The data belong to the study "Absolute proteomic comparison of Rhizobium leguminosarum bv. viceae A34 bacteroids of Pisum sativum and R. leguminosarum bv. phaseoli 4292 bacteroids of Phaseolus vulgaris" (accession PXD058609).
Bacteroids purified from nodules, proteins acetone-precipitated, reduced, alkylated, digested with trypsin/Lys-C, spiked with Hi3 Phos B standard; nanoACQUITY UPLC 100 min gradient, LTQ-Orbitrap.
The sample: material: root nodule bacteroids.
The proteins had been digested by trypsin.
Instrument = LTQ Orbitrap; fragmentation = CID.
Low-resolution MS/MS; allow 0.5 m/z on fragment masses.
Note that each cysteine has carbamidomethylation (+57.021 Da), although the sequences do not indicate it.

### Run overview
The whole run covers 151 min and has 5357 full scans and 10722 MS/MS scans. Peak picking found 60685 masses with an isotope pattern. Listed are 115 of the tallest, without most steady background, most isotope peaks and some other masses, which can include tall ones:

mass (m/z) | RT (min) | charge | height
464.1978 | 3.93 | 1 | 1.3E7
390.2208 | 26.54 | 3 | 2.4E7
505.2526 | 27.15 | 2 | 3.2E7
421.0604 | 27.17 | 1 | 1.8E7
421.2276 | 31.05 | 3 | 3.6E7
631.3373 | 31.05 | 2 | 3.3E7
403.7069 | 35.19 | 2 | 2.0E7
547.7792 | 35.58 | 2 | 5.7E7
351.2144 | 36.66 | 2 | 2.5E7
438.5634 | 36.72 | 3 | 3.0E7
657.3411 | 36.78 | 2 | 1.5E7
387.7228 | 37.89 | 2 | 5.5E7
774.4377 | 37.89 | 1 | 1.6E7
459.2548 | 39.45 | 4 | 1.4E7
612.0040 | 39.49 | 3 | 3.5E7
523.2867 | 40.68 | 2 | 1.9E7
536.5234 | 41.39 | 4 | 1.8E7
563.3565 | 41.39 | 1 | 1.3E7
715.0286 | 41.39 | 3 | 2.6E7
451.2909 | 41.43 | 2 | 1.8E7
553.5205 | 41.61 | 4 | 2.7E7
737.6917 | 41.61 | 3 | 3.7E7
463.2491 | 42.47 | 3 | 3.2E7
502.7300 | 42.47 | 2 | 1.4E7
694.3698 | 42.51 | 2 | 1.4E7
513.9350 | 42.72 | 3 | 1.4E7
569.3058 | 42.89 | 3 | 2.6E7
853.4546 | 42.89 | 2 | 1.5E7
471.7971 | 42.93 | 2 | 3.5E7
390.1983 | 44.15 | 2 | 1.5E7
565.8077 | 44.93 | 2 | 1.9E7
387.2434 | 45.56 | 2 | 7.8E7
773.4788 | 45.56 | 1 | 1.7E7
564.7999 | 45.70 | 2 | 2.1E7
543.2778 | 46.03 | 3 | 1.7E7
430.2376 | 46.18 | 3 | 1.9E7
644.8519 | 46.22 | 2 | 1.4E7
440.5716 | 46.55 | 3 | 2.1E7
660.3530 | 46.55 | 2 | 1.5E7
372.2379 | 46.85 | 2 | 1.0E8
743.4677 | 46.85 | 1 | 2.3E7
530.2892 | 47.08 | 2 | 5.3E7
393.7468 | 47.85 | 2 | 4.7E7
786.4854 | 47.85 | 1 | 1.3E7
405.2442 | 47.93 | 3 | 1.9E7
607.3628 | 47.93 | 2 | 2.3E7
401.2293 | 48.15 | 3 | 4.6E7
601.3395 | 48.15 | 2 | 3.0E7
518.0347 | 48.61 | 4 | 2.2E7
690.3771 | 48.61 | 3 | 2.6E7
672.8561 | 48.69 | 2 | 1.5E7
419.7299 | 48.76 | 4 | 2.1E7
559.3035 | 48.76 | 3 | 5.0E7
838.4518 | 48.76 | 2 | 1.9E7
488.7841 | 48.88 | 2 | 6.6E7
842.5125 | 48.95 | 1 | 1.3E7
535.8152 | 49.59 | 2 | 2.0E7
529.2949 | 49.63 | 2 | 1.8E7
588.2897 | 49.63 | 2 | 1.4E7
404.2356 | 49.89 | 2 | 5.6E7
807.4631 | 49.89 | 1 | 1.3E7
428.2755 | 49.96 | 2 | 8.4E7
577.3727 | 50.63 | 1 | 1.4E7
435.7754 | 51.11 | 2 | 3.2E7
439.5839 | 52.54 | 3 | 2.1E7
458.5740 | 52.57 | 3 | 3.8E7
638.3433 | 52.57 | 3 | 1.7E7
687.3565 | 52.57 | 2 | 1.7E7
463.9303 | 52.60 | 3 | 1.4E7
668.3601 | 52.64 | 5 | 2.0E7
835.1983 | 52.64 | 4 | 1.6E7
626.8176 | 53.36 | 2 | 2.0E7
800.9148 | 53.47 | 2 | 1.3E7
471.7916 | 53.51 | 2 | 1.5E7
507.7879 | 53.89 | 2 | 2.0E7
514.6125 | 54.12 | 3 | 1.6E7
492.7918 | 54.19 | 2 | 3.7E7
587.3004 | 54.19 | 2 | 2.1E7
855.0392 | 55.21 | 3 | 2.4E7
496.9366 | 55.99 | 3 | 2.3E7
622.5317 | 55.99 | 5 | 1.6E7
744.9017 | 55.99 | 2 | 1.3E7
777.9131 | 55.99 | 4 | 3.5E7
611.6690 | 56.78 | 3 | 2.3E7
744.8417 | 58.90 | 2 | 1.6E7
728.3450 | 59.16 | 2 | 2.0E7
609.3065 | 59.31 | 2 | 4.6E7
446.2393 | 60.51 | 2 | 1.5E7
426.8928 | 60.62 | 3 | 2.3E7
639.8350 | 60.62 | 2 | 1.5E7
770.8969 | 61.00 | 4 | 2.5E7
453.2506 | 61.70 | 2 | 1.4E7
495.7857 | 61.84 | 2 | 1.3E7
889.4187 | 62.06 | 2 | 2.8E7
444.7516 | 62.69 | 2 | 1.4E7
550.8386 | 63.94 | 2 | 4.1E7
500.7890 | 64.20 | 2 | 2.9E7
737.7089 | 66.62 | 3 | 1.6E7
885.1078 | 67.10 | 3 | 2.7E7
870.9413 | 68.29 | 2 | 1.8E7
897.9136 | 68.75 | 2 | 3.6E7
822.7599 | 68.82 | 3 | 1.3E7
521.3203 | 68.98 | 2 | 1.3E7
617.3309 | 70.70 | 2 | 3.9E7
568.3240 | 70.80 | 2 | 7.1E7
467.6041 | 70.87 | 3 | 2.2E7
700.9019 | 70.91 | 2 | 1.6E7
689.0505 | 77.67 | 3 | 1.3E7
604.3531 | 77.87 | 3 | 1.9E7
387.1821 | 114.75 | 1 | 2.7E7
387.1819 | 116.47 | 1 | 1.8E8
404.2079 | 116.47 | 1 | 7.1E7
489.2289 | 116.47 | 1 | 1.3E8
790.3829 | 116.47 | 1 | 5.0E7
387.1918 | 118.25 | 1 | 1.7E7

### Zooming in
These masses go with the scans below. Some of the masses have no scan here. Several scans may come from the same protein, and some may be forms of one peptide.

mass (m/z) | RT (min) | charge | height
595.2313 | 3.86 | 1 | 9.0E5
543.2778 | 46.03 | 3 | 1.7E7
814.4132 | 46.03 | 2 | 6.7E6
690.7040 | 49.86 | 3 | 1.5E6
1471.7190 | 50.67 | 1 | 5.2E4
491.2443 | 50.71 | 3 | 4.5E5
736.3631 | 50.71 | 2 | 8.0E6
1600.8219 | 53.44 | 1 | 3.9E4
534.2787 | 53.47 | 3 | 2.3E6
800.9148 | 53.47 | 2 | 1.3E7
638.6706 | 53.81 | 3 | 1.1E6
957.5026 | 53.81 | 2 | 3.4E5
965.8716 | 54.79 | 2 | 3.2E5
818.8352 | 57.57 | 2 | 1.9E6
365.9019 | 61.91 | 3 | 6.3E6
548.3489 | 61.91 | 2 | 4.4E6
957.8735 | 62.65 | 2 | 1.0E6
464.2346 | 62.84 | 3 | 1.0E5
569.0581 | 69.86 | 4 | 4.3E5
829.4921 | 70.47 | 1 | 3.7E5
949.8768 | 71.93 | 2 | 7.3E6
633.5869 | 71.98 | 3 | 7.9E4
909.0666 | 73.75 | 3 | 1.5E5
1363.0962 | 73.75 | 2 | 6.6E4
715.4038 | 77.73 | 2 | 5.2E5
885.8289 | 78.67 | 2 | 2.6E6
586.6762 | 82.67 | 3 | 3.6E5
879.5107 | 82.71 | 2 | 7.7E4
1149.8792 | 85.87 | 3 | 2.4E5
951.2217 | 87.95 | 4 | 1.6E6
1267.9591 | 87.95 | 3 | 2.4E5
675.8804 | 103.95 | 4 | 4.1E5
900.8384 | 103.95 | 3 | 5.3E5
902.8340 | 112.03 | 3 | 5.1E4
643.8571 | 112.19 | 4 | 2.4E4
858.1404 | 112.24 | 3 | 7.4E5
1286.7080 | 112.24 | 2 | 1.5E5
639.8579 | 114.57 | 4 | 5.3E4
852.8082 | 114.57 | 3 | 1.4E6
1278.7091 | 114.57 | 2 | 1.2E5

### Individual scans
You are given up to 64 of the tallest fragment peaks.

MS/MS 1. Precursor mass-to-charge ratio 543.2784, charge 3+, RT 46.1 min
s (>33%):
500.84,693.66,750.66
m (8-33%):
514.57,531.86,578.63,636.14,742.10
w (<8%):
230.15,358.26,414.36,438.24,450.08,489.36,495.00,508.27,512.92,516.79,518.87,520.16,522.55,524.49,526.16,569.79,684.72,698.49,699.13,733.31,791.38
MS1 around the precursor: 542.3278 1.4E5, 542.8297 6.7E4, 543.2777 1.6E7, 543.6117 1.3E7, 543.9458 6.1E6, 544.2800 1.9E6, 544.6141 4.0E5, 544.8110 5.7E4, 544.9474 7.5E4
Best candidate: GANDDQEAGINIVRR (99%)
Peak assignments:
414.36  y7++
450.08  y8++
514.57  y9++
578.63  y10++
636.14  y11++
693.66  y12++
750.66  y13++
500.84  y13+++
524.49  y14+++

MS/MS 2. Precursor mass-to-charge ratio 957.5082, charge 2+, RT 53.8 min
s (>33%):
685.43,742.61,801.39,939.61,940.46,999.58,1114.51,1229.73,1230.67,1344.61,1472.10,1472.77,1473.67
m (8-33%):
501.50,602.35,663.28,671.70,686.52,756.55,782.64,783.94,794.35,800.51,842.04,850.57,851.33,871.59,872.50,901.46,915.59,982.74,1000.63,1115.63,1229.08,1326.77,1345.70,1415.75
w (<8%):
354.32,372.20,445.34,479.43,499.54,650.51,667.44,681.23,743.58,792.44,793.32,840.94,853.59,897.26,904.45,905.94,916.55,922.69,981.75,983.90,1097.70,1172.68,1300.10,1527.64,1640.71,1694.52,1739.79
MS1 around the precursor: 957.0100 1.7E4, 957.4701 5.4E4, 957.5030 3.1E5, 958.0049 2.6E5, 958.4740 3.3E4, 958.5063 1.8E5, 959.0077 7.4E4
Best candidate: ITVKGAN[Deamidated]DDQEAGINIVR (99%)
Peak assignments:
501.50  y4+
671.70  y6+
742.61  y7+
871.59  y8+
999.58  y9+
1114.51  y10+
1229.73  y11+
1344.61  y12+
1415.75  y13+
1472.77  y14+
801.39  y15++
850.57  y16++
499.54  b5+
685.43  b7+
800.51  b8+
915.59  b9+
1172.68  b11+
1527.64  b15+
1640.71  b16+
1739.79  b17+
853.59  y8-H2O+
981.75  y9-H2O+
982.74  y9-NH3+
1097.70  y10-NH3+
1326.77  y12-H2O+
667.44  b7-H2O+
782.64  b8-H2O+
686.52  b7+ isotope
743.58  y7+ isotope
916.55  b9+ isotope
983.90  y9-NH3+ isotope
1000.63  y9+ isotope
1115.63  y10+ isotope
1230.67  y11+ isotope
1345.70  y12+ isotope
1473.67  y14+ isotope

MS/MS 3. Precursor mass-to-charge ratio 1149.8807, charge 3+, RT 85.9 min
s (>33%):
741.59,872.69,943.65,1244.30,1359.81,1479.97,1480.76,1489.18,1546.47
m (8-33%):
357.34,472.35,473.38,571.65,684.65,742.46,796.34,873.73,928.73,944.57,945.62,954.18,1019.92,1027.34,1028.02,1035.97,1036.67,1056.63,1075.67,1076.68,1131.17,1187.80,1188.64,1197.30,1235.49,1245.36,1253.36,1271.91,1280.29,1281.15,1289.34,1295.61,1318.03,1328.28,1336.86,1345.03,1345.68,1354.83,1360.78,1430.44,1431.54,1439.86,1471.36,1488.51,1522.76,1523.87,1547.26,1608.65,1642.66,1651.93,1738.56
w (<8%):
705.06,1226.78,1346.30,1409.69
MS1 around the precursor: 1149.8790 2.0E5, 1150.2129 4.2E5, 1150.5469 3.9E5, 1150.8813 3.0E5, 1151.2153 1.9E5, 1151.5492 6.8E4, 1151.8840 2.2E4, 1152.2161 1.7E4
Best candidate: VLDKNEDNFGYNAQTSEYGDMIAMGIVDPLK (99%)
Peak assignments:
357.34  y3+
472.35  y4+
684.65  y6+
741.59  y7+
872.69  y8+
943.65  y9+
1056.63  y10+
1187.80  y11+
1359.81  y13+
1522.76  y14+
1651.93  y15+
1318.03  y24++
1439.86  y26++
1075.67  b9+
1295.61  b11+
1409.69  b12+
1480.76  b13+
1131.17  b20++
1253.36  b22++
1546.47  b28++
1244.30  b22-H2O++
1430.44  b26-H2O++
1479.97  b27-H2O++
742.46  y7+ isotope
873.73  y8+ isotope
944.57  y9+ isotope
1076.68  b9+ isotope
1188.64  y11+ isotope
1360.78  y13+ isotope
1523.87  y14+ isotope

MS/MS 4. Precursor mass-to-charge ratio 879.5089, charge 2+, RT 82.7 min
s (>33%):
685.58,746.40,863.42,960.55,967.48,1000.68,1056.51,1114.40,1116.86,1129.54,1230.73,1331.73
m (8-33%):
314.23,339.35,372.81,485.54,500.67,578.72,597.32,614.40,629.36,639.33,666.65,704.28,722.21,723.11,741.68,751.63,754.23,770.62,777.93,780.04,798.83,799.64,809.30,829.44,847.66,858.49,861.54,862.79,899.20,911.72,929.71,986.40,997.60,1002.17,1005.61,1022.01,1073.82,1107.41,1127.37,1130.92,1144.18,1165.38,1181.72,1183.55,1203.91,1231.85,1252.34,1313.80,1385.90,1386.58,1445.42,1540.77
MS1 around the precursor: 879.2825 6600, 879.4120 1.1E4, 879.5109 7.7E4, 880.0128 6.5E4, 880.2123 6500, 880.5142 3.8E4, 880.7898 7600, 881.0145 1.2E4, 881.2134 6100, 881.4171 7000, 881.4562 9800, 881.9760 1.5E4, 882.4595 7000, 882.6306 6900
Best candidate: SLLITTEAMIAELPKK (99%)
Peak assignments:
485.54  y4+
614.40  y5+
685.58  y6+
929.71  y8+
1000.68  y9+
1129.54  y10+
1230.73  y11+
1331.73  y12+
666.65  y12++
723.11  y13++
314.23  b3+
629.36  b6+
829.44  b8+
960.55  b9+
1073.82  b10+
1313.80  y12-H2O+
1231.85  y11+ isotope

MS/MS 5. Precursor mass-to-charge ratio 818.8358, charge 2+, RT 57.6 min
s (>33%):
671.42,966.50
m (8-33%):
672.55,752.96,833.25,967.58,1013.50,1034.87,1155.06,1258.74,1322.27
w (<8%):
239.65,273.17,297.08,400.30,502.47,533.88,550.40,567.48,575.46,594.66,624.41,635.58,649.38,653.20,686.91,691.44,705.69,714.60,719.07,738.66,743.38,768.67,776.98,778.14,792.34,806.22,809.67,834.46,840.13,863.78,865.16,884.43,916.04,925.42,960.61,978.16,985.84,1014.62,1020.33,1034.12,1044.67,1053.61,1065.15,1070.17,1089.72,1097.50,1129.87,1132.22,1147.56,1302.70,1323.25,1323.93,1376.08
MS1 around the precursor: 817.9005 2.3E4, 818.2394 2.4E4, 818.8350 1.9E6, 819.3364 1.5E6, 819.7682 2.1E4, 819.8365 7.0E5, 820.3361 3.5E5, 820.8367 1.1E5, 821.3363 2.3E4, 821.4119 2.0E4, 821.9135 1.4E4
Best candidate: KDAPAGMPGGMGGMGGMD (90%)
Peak assignments:
567.48  y6+
624.41  y7+
966.50  y11+
1097.50  y12+
1322.27  y15+
671.42  b7+
1013.50  b11+
1258.74  b14+
1053.61  b12-NH3+
672.55  b7+ isotope
967.58  y11+ isotope
1014.62  b11+ isotope
1323.25  y15+ isotope

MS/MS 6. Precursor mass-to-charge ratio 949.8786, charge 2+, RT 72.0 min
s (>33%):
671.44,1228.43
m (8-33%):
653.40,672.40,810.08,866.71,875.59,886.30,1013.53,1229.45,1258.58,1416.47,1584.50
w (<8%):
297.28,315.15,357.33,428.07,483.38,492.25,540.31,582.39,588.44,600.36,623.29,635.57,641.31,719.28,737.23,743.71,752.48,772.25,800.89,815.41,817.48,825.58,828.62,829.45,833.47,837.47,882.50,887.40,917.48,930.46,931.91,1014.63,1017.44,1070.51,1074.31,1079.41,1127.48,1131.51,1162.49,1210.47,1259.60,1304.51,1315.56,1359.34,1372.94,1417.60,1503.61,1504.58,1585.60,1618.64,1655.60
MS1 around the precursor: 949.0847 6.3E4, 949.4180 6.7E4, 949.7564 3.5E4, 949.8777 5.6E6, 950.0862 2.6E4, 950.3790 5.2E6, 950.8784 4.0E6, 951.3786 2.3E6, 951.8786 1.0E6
Compared with scan 5, the neutral mass is about 262.09 Da heavier. The peaks in common include that scan's b7+, b11+ and b14+. Shifted by that mass: scan 5's y6+ to 829.45 (y8+ here), y7+ to 886.30 (y9+ here), y11+ to 1228.43 (y13+ here), y12+ to 1359.34 (y14+ here), y15+ to 1584.50 (y17+ here).
Best candidate: KDAPAGMPGGMGGMGGMDMM (99%)
Peak assignments:
641.31  y6+
772.25  y7+
829.45  y8+
886.30  y9+
1017.44  y10+
1074.31  y11+
1131.51  y12+
1228.43  y13+
1359.34  y14+
1416.47  y15+
1584.50  y17+
1655.60  y18+
315.15  b3+
483.38  b5+
540.31  b6+
671.44  b7+
825.58  b9+
882.50  b10+
1013.53  b11+
1070.51  b12+
1127.48  b13+
1258.58  b14+
1315.56  b15+
1503.61  b17+
1618.64  b18+
810.08  b18++
875.59  b19++
1210.47  y13-H2O+
653.40  b7-H2O+
672.40  b7+ isotope
887.40  y9+ isotope
1014.63  b11+ isotope
1229.45  y13+ isotope
1259.60  b14+ isotope
1417.60  y15+ isotope
1504.58  b17+ isotope
1585.60  y17+ isotope

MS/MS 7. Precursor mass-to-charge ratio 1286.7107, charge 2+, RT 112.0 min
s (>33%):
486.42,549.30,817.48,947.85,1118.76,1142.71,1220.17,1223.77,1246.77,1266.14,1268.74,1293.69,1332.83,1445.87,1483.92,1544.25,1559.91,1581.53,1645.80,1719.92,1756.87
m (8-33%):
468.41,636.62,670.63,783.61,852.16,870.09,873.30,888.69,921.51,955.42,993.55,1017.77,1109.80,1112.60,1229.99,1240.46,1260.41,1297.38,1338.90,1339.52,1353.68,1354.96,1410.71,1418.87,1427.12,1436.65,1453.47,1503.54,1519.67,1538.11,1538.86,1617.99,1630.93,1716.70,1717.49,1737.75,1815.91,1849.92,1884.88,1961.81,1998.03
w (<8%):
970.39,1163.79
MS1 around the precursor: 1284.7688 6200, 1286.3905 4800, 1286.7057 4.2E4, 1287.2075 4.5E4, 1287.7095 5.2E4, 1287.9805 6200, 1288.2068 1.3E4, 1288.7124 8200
Best candidate: TALQNAASVASLLITTEAM[Oxidation]IAELPK (90%)
Peak assignments:
486.42  y4+
817.48  y7+
888.69  y8+
1017.77  y9+
1118.76  y10+
1332.83  y12+
1445.87  y13+
1645.80  y15+
1716.70  y16+
1815.91  y17+
1353.68  b14+
1109.80  b12-H2O+
1538.86  b16-NH3+
1884.88  b19-H2O+
1998.03  b20-H2O+
670.63  y6+ or b7+

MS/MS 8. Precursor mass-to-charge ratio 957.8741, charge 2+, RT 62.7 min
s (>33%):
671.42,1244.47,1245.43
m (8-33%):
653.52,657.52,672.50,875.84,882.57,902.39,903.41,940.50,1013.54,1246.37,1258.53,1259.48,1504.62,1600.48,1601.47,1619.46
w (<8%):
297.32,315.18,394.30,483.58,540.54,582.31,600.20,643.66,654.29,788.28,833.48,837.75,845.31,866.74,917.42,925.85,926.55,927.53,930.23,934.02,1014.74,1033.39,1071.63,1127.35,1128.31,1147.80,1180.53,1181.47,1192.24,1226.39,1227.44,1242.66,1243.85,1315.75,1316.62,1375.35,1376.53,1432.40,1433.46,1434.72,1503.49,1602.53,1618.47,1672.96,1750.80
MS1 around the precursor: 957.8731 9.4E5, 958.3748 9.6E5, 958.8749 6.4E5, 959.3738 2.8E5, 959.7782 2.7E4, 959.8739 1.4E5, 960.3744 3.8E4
Compared with scan 6, this peptide measures about 15.99 Da heavier. The peaks in common include that scan's b3+, b7+, b10+, b11+, b14+ and b15+. Shifted by that mass: that scan's y7+ to 788.28, y8+ to 845.31, y9+ to 902.39, y10+ to 1033.39, y13+ to 1244.47.
Best candidate: KDAPAGMPGGMGGMGGMDMM[Oxidation] (65%); else KDAPAGMPGGMGGMGGMDM[Oxidation]M (25%); else KDAPAGMPGGMGGMGGM[Oxidation]DMM (10%)
The fragments leave the site open.
Peak assignments for the first candidate:
600.20  y5+
788.28  y7+
845.31  y8+
902.39  y9+
1033.39  y10+
1244.47  y13+
1600.48  y17+
315.18  b3+
671.42  b7+
882.57  b10+
1013.54  b11+
1258.53  b14+
1315.75  b15+
582.31  y5-H2O+
394.30  b4-H2O+
653.52  b7-H2O+
672.50  b7+ isotope
903.41  y9+ isotope
1245.43  y13+ isotope
1259.48  b14+ isotope
1601.47  y17+ isotope

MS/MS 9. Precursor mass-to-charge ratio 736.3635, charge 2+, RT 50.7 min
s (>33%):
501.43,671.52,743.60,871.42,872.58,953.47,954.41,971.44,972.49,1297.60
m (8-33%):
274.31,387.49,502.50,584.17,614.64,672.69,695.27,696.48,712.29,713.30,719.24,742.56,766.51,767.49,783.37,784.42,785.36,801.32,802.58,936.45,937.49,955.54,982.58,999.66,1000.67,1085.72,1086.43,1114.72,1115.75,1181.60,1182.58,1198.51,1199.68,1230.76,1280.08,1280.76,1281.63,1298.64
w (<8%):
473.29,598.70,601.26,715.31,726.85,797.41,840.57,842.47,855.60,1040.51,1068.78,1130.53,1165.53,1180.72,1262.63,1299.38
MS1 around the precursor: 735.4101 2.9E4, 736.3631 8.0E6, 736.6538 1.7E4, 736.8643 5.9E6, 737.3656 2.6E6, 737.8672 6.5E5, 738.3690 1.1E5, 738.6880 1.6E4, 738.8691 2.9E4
Compared with scan 2, this peptide measures about 442.29 Da lighter. Shared peaks include that scan's y4+, y6+, y7+, y8+, y9+ and y10+. Moved by the same mass: that scan's b9+ to 473.29 (b5+ here), b16+ to 1198.51 (b12+ here), b17+ to 1297.60 (b13+ here).
Best candidate: GANDDQEAGINIVR (99%)
Peak assignments:
274.31  y2+
501.43  y4+
671.52  y6+
742.56  y7+
871.42  y8+
999.66  y9+
1114.72  y10+
473.29  b5+
601.26  b6+
801.32  b8+
971.44  b10+
1198.51  b12+
1297.60  b13+
982.58  y9-NH3+
584.17  b6-NH3+
712.29  b7-H2O+
713.30  b7-NH3+
783.37  b8-H2O+
784.42  b8-NH3+
953.47  b10-H2O+
954.41  b10-NH3+
1180.72  b12-H2O+
1181.60  b12-NH3+
502.50  y4+ isotope
672.69  y6+ isotope
785.36  b8-NH3+ isotope
955.54  b10-NH3+ isotope
1298.64  b13+ isotope

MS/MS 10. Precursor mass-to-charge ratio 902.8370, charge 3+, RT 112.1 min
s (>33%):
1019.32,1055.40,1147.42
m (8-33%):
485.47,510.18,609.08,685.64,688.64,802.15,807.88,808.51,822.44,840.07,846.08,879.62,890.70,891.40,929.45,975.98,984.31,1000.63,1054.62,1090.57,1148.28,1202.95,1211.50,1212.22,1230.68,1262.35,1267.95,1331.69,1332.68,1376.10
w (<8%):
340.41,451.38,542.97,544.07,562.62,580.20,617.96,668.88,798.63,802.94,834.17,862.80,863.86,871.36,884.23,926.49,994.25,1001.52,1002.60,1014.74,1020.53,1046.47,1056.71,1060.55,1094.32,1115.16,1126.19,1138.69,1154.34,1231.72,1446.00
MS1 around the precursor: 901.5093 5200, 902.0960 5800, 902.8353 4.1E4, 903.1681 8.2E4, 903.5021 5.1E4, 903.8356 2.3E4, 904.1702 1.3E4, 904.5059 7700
Best candidate: unassigned

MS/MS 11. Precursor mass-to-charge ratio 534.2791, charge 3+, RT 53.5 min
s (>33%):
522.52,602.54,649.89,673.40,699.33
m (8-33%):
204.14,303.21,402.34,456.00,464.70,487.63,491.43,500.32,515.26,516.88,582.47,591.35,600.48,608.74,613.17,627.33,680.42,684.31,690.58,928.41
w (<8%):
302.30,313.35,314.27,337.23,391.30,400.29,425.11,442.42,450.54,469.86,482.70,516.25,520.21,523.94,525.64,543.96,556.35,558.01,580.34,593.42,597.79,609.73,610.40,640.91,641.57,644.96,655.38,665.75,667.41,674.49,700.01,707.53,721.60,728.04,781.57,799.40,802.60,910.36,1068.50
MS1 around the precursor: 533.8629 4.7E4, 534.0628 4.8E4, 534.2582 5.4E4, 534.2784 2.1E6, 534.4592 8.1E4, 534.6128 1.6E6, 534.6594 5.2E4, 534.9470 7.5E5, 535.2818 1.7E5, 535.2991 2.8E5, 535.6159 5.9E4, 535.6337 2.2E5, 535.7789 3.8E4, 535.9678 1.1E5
Best candidate: QIAENAGDEASIVVGK (99%)
Peak assignments:
204.14  y2+
303.21  y3+
402.34  y4+
515.26  y5+
602.54  y6+
673.40  y7+
337.23  y7++
802.60  y8+
487.63  y10++
580.34  y12++
644.96  y13++
680.42  y14++
556.35  b5+
627.33  b6+
684.31  b7+
799.40  b8+
400.29  b8++
928.41  b9+
464.70  b9++
500.32  b10++
600.48  b12++
649.89  b13++
699.33  b14++
655.38  y7-H2O+
667.41  b7-NH3+
910.36  b9-H2O+
456.00  b9-H2O++
491.43  b10-H2O++
1068.50  b11-H2O+
591.35  b12-H2O++
690.58  b14-H2O++
516.25  y5+ isotope
674.49  y7+ isotope

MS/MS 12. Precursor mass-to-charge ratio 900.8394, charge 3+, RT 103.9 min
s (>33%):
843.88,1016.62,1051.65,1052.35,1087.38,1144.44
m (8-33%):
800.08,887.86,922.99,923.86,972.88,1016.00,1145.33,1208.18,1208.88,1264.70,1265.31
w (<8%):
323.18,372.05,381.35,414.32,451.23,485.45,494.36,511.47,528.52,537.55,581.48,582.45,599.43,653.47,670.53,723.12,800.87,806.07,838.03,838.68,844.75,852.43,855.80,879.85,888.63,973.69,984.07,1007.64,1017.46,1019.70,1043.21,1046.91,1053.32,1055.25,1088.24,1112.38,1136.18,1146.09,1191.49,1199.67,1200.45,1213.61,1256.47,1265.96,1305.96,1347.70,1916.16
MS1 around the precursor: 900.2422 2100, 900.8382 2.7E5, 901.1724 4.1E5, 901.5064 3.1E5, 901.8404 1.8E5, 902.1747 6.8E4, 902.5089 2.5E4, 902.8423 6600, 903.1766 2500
Best candidate: TALQNAASVASLLITTEAM[Oxidation]IAELPKK (99%)
Peak assignments:
485.45  y4+
1016.62  y9+
1347.70  y12+
887.86  y16++
922.99  y17++
972.88  y18++
1016.00  y19++
1051.65  y20++
1087.38  y21++
1144.44  y22++
1208.18  y23++
806.07  y23+++
1264.70  y24++
599.43  b6+
670.53  b7+
800.08  y23-H2O+++
581.48  b6-H2O+
653.47  b7-NH3+
843.88  y15++ or y24+++
1017.46  y9+ isotope

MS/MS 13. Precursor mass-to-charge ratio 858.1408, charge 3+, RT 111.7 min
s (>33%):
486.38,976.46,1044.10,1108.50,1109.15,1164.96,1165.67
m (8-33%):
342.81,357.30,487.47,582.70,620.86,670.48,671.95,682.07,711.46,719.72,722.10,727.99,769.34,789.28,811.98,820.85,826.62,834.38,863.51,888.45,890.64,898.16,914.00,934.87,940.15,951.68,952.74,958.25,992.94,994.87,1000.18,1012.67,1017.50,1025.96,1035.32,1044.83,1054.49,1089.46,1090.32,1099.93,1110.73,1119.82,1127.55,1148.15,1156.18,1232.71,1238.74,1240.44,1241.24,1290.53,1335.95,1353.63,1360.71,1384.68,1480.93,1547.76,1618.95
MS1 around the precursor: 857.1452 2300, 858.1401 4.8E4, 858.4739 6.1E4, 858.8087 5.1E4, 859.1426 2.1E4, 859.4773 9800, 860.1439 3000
Same neutral mass as scan 7, at another charge and at about the same time. The peaks in common include that scan's b14+, y4+, y8+ and y9+.
Best candidate: TALQNAASVASLLITTEAM[Oxidation]IAELPK (90%)
Peak assignments:
357.30  y3+
486.38  y4+
888.45  y8+
1017.50  y9+
1127.55  b12+
620.86  b13++
1353.63  b14+
727.99  b15++
1044.10  b21++
1108.50  b22++
1164.96  b23++
1156.18  b23-H2O++
670.48  y6+ or b7+
487.47  y4+ isotope

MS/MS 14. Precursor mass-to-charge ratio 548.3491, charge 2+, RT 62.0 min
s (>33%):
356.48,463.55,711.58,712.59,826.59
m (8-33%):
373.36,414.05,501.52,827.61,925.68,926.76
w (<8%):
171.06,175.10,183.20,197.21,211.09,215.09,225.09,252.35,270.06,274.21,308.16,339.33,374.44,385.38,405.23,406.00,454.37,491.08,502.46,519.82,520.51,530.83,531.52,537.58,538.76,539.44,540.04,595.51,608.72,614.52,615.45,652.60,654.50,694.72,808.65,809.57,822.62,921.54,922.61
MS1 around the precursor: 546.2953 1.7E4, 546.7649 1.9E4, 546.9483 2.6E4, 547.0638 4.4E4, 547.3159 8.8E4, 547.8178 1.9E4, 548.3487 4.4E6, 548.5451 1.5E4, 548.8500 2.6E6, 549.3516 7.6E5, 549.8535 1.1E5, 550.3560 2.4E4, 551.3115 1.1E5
Best candidate: GIVDPLKVVR (99%)
Peak assignments:
175.10  y1+
274.21  y2+
373.36  y3+
501.52  y4+
614.52  y5+
711.58  y6+
356.48  y6++
826.59  y7+
414.05  y7++
925.68  y8+
463.55  y8++
171.06  b2+
385.38  b4+
595.51  b6+
822.62  b8+
921.54  b9+
809.57  y7-NH3+
374.44  y3+ isotope
502.46  y4+ isotope
615.45  y5+ isotope
712.59  y6+ isotope
827.61  y7+ isotope
922.61  b9+ isotope
926.76  y8+ isotope

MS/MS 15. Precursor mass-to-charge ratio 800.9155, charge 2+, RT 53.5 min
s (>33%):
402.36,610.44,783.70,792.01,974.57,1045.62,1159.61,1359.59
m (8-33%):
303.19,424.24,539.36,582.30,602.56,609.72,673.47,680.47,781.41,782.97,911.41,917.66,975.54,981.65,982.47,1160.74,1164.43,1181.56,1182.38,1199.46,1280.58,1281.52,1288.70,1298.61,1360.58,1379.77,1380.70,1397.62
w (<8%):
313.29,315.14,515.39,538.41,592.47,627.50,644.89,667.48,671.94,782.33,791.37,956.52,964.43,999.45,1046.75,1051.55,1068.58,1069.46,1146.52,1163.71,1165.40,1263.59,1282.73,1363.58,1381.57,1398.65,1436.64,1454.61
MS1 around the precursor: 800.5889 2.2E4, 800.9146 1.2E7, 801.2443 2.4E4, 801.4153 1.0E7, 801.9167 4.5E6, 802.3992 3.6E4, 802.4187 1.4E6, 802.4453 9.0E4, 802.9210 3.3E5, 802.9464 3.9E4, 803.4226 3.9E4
The same neutral mass as scan 11, at another charge and at about the same time. Recurring here: that scan's b6+, y3+, y4+, y5+, y6+, y7+, y13++ and y14++.
Best candidate: QIAENAGDEASIVVGK (99%)
Peak assignments:
303.19  y3+
402.36  y4+
515.39  y5+
602.56  y6+
673.47  y7+
917.66  y9+
974.57  y10+
1045.62  y11+
1159.61  y12+
1288.70  y13+
644.89  y13++
1359.59  y14+
680.47  y14++
313.29  b3+
627.50  b6+
999.45  b10+
1199.46  b12+
1298.61  b13+
1397.62  b14+
956.52  y10-H2O+
424.24  b4-H2O+
538.41  b5-H2O+
539.36  b5-NH3+
610.44  b6-NH3+
667.48  b7-NH3+
781.41  b8-H2O+
911.41  b9-NH3+
982.47  b10-NH3+
1068.58  b11-H2O+
1069.46  b11-NH3+
1181.56  b12-H2O+
1280.58  b13-H2O+
1379.77  b14-H2O+
1436.64  b15-H2O+
792.01  p-H2O++
975.54  y10+ isotope
1046.75  y11+ isotope
1160.74  y12+ isotope
1182.38  b12-H2O+ isotope
1360.58  y14+ isotope
1398.65  b14+ isotope

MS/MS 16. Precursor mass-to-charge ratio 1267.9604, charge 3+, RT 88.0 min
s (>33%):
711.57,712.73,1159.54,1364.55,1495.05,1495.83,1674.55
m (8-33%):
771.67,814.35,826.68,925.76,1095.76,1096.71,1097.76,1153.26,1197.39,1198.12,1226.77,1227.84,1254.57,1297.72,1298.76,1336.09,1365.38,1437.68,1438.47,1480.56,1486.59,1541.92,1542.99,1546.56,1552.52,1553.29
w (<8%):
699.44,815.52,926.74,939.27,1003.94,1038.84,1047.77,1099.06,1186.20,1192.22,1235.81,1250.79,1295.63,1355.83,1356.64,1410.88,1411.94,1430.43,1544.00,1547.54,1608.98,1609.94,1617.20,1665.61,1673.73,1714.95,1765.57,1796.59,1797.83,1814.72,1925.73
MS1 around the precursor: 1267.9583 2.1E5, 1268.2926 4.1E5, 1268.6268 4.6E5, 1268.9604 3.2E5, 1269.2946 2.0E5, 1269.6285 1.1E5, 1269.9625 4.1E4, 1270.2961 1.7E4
Against scan 3, this peptide measures about 354.24 Da heavier. The peaks in common include that scan's b11+, b13+ and b28++. Shifted by that mass: scan 3's y3+ to 711.57 (y6+ here), y4+ to 826.68 (y7+ here), y6+ to 1038.84 (y9+ here), y7+ to 1095.76 (y10+ here), y8+ to 1226.77 (y11+ here).
Best candidate: VLDKNEDNFGYNAQTSEYGDMIAMGIVDPLKVVR (99%)
Peak assignments:
711.57  y6+
826.68  y7+
925.76  y8+
1038.84  y9+
1095.76  y10+
1226.77  y11+
1297.72  y12+
1410.88  y13+
1541.92  y14+
771.67  y14++
939.27  y17++
1254.57  y23++
1336.09  y24++
1364.55  y25++
1437.68  y26++
1495.05  y27++
1552.52  y28++
1673.73  y30++
699.44  b6+
814.35  b7+
1295.63  b11+
1480.56  b13+
1546.56  b28++
1197.39  y22++ or y32+++
712.73  y6+ isotope
815.52  b7+ isotope
926.74  y8+ isotope
1096.71  y10+ isotope
1227.84  y11+ isotope
1298.76  y12+ isotope
1411.94  y13+ isotope
1542.99  y14+ isotope

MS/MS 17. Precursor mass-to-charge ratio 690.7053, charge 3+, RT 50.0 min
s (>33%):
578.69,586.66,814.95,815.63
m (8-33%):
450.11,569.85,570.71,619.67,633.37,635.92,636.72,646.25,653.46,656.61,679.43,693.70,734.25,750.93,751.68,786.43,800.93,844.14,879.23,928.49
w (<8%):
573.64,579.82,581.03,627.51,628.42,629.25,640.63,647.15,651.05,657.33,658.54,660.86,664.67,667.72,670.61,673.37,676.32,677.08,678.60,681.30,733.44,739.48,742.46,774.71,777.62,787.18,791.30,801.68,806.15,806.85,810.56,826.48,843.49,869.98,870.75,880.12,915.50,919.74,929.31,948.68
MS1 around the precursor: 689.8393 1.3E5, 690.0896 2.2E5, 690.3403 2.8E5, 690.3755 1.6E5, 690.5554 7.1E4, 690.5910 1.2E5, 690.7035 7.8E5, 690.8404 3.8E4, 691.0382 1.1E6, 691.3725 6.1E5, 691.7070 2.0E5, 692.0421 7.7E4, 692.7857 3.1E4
Compared with scan 2, this peptide measures about 156.09 Da heavier. The peaks in common include that scan's b9+. Shifted by that mass, divided by the ion's charge: scan 2's y15++ to 879.23 (y16++ here), y16++ to 928.49 (y17++ here).
Best candidate: ITVKGAN[Deamidated]DDQEAGINIVRR (60%); else ITVKGANDDQEAGIN[Deamidated]IVRR (20%); else ITVKGANDDQ[Deamidated]EAGINIVRR (10%)
The fragments leave the site open.
Peak assignments for the first candidate:
578.69  y10++
635.92  y11++
693.70  y12++
750.93  y13++
786.43  y14++
814.95  y15++
879.23  y16++
928.49  y17++
619.67  y17+++
915.50  b9+
586.66  b11++ or y16+++

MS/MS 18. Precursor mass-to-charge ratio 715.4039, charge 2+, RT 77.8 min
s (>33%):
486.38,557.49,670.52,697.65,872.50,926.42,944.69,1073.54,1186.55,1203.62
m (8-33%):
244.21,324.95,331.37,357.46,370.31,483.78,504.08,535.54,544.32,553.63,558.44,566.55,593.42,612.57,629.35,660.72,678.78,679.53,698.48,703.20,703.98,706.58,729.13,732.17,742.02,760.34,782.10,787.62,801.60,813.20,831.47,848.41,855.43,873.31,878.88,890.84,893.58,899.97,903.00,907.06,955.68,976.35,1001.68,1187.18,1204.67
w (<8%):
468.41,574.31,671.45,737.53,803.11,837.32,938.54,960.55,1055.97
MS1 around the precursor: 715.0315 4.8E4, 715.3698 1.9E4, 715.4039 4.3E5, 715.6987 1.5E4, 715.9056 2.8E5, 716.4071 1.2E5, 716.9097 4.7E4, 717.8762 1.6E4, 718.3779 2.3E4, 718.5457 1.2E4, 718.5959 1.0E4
Best candidate: LITTEAMIAELPK (99%)
Peak assignments:
244.21  y2+
357.46  y3+
486.38  y4+
557.49  y5+
670.52  y6+
801.60  y7+
872.50  y8+
1001.68  y9+
1203.62  y11+
629.35  b6+
760.34  b7+
944.69  b9+
1073.54  b10+
1186.55  b11+
468.41  y4-H2O+
926.42  b9-H2O+
855.43  b8-H2O+ or y8-NH3+
706.58  p-H2O++
671.45  y6+ isotope
873.31  y8+ isotope
1204.67  y11+ isotope

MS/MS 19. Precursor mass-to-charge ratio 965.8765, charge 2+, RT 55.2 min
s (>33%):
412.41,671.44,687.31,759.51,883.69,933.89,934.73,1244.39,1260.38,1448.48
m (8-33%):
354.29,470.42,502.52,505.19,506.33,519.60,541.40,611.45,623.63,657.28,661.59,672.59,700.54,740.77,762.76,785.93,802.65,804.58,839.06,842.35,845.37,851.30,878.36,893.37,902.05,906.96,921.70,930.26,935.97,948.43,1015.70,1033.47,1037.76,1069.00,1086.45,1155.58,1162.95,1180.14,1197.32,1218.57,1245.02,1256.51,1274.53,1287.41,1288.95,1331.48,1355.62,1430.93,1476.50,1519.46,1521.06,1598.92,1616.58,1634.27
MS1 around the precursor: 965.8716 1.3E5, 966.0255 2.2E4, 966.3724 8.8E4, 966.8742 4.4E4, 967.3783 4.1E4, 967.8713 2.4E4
Best candidate: KDAPAGM[Oxidation]PGGMGGMGGMDMM[Oxidation] (45%); else KDAPAGM[Oxidation]PGGMGGMGGMDM[Oxidation]M (15%); else KDAPAGMPGGM[Oxidation]GGMGGMDMM[Oxidation] (15%); else KDAPAGM[Oxidation]PGGMGGMGGM[Oxidation]DMM (10%)
The fragments leave the site open.
Peak assignments for the first candidate:
657.28  y6+
845.37  y8+
1033.47  y10+
1244.39  y13+
1448.48  y15+
1519.46  y16+
1616.58  y17+
412.41  b4+
687.31  b7+
1086.45  b12+
1274.53  b14+
1331.48  b15+
883.69  b19++
1256.51  b14-H2O+

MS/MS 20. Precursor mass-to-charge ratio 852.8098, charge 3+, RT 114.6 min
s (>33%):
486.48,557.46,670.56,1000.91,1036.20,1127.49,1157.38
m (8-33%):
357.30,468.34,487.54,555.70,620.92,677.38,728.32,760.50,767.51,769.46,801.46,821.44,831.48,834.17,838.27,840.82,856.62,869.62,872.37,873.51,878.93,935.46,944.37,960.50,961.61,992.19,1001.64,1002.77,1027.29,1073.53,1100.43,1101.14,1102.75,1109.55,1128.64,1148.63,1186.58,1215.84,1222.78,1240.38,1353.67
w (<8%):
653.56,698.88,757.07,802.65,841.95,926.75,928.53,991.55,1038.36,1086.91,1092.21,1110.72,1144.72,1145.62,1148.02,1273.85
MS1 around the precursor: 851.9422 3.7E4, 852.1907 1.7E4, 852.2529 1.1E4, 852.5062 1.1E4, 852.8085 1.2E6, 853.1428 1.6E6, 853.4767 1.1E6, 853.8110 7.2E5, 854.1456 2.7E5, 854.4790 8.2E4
Compared with scan 13, this peptide measures about 15.99 Da lighter. Recurring here: that scan's b13++, b14+, b15++, y3+ and y4+. Shifted by that mass, divided by the ion's charge: scan 13's b21++ to 1036.20, b23++ to 1157.38, y8+ to 872.37, y9+ to 1001.64.
Best candidate: TALQNAASVASLLITTEAMIAELPK (99%)
Peak assignments:
357.30  y3+
486.48  y4+
557.46  y5+
670.56  y6+
801.46  y7+
872.37  y8+
1001.64  y9+
1102.75  y10+
856.62  b9+
620.92  b13++
1353.67  b14+
677.38  b14++
728.32  b15++
878.93  b18++
1000.91  b20++
1036.20  b21++
1157.38  b23++
468.34  y4-H2O+
1222.78  b13-H2O+
834.17  b17-H2O++
869.62  b18-H2O++
991.55  b20-H2O++
1027.29  b21-H2O++
944.37  y18++ or b19++
1127.49  b12+ or y22-H2O++
487.54  y4+ isotope
802.65  y7+ isotope
873.51  y8+ isotope
1002.77  y9+ isotope

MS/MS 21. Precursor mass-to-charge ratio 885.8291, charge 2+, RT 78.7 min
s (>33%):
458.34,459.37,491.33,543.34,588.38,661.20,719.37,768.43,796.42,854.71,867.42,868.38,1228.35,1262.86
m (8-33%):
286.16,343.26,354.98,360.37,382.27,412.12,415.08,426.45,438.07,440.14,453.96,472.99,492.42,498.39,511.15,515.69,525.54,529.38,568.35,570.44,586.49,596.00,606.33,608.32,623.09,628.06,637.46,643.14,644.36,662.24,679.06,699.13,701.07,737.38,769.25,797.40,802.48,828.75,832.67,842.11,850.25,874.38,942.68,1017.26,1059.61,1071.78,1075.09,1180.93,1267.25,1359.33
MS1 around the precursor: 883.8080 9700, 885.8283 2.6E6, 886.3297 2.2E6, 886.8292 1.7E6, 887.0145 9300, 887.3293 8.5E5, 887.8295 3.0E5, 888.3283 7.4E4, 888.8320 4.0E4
Best candidate: DAPAGMPGGMGGMGGMDMM (30%); else other (70%)
Peak assignments:
1017.26  y10+
1228.35  y13+
1359.33  y14+
354.98  b4+
412.12  b5+
543.34  b6+

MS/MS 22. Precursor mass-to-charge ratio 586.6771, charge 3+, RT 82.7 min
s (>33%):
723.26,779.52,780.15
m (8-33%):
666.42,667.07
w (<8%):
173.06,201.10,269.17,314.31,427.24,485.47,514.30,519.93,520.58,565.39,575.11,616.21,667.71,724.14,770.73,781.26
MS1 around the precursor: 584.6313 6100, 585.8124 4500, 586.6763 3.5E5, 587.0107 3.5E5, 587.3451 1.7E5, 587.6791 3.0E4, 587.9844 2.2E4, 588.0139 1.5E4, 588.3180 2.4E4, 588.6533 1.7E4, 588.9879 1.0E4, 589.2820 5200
Same neutral mass as scan 4, at another charge and at about the same time. The peaks in common include that scan's b3+, y12++ and y13++.
Best candidate: SLLITTEAMIAELPKK (90%)
Peak assignments:
616.21  y11++
666.42  y12++
723.26  y13++
779.52  y14++
201.10  b2+
314.31  b3+
427.24  b4+
173.06  a2+

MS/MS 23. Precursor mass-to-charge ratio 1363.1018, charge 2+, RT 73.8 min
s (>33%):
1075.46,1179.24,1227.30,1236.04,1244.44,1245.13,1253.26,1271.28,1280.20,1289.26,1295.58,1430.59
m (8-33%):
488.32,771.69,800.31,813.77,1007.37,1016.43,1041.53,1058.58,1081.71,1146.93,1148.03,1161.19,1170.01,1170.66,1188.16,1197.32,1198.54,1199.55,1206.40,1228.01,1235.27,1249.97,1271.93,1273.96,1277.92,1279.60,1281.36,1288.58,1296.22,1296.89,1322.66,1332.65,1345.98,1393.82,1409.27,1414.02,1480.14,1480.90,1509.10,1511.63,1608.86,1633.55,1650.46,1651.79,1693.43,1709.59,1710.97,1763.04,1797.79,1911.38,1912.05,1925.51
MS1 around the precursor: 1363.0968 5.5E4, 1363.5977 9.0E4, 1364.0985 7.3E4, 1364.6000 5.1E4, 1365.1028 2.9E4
Against scan 3, the neutral mass is about 722.43 Da lighter. The peaks in common include scan 3's b9+, b11+ and b22++. Shifted by that mass: scan 3's y14+ to 800.31 (y7+ here).
Best candidate: VLDKNEDNFGYNAQTSEYGDMIAM (99%)
Peak assignments:
800.31  y7+
1016.43  y9+
1430.59  y13+
1650.46  y15+
1797.79  y16+
1199.55  y21++
1075.46  b9+
1295.58  b11+
1608.86  b14+
1709.59  b15+
1253.26  b22++
1288.58  b23++
1633.55  y15-NH3+
1058.58  b9-NH3+

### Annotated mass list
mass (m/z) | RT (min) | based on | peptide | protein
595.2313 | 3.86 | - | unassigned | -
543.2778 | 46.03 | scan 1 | GANDDQEAGINIVRR | groEL
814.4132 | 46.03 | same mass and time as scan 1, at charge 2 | GANDDQEAGINIVRR | groEL
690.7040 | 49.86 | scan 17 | ITVKGAN[Deamidated]DDQEAGINIVRR (site uncertain) | groEL
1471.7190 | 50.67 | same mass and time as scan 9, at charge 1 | GANDDQEAGINIVR | groEL
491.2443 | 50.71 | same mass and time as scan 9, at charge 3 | GANDDQEAGINIVR | groEL
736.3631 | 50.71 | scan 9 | GANDDQEAGINIVR | groEL
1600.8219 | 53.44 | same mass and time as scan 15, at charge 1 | QIAENAGDEASIVVGK | groEL
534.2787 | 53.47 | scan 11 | QIAENAGDEASIVVGK | groEL
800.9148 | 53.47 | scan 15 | QIAENAGDEASIVVGK | groEL
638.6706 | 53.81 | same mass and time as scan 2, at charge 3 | ITVKGAN[Deamidated]DDQEAGINIVR | groEL
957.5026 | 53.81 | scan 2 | ITVKGAN[Deamidated]DDQEAGINIVR | groEL
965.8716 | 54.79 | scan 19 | KDAPAGM[Oxidation]PGGMGGMGGMDMM[Oxidation] (site uncertain) | groEL
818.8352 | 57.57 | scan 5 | KDAPAGMPGGMGGMGGMD | groEL
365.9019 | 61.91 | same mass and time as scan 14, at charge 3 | GIVDPLKVVR | groEL
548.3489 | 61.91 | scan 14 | GIVDPLKVVR | groEL
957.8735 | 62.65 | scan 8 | KDAPAGMPGGMGGMGGMDMM[Oxidation] (site uncertain) | groEL
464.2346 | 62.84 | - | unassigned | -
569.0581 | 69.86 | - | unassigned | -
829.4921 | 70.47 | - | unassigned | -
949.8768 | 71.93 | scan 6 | KDAPAGMPGGMGGMGGMDMM | groEL
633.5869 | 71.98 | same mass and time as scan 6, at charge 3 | KDAPAGMPGGMGGMGGMDMM | groEL
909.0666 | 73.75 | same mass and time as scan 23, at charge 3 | VLDKNEDNFGYNAQTSEYGDMIAM | groEL
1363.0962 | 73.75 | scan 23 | VLDKNEDNFGYNAQTSEYGDMIAM | groEL
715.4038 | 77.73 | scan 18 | LITTEAMIAELPK | groEL
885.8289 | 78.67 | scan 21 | DAPAGMPGGMGGMGGMDMM (only a guess) | groEL, if the peptide is right
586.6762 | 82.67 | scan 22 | SLLITTEAMIAELPKK | groEL
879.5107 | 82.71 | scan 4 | SLLITTEAMIAELPKK | groEL
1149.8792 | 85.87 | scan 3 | VLDKNEDNFGYNAQTSEYGDMIAMGIVDPLK | groEL
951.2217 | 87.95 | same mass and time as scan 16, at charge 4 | VLDKNEDNFGYNAQTSEYGDMIAMGIVDPLKVVR | groEL
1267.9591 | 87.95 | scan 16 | VLDKNEDNFGYNAQTSEYGDMIAMGIVDPLKVVR | groEL
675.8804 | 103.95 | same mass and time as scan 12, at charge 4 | TALQNAASVASLLITTEAM[Oxidation]IAELPKK | groEL
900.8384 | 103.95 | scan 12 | TALQNAASVASLLITTEAM[Oxidation]IAELPKK | groEL
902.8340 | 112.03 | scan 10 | unassigned | -
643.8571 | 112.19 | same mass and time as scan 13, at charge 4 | TALQNAASVASLLITTEAM[Oxidation]IAELPK | groEL
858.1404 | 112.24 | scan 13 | TALQNAASVASLLITTEAM[Oxidation]IAELPK | groEL
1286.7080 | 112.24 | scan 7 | TALQNAASVASLLITTEAM[Oxidation]IAELPK | groEL
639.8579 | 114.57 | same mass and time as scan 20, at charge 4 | TALQNAASVASLLITTEAMIAELPK | groEL
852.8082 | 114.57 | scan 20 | TALQNAASVASLLITTEAMIAELPK | groEL
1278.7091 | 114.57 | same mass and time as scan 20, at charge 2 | TALQNAASVASLLITTEAMIAELPK | groEL

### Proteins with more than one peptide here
- Scans 1, 2, 3, 4, 5, 6, 7, 8, 9, 11, 12, 13, 14, 15, 16, 17, 18, 19, 20, 22 and 23: 15 peptides of Chaperonin GroEL (groEL, P34939). These scans cover residues 426-444 and 452-546 of its 546 residues. Scan 21 may belong here too.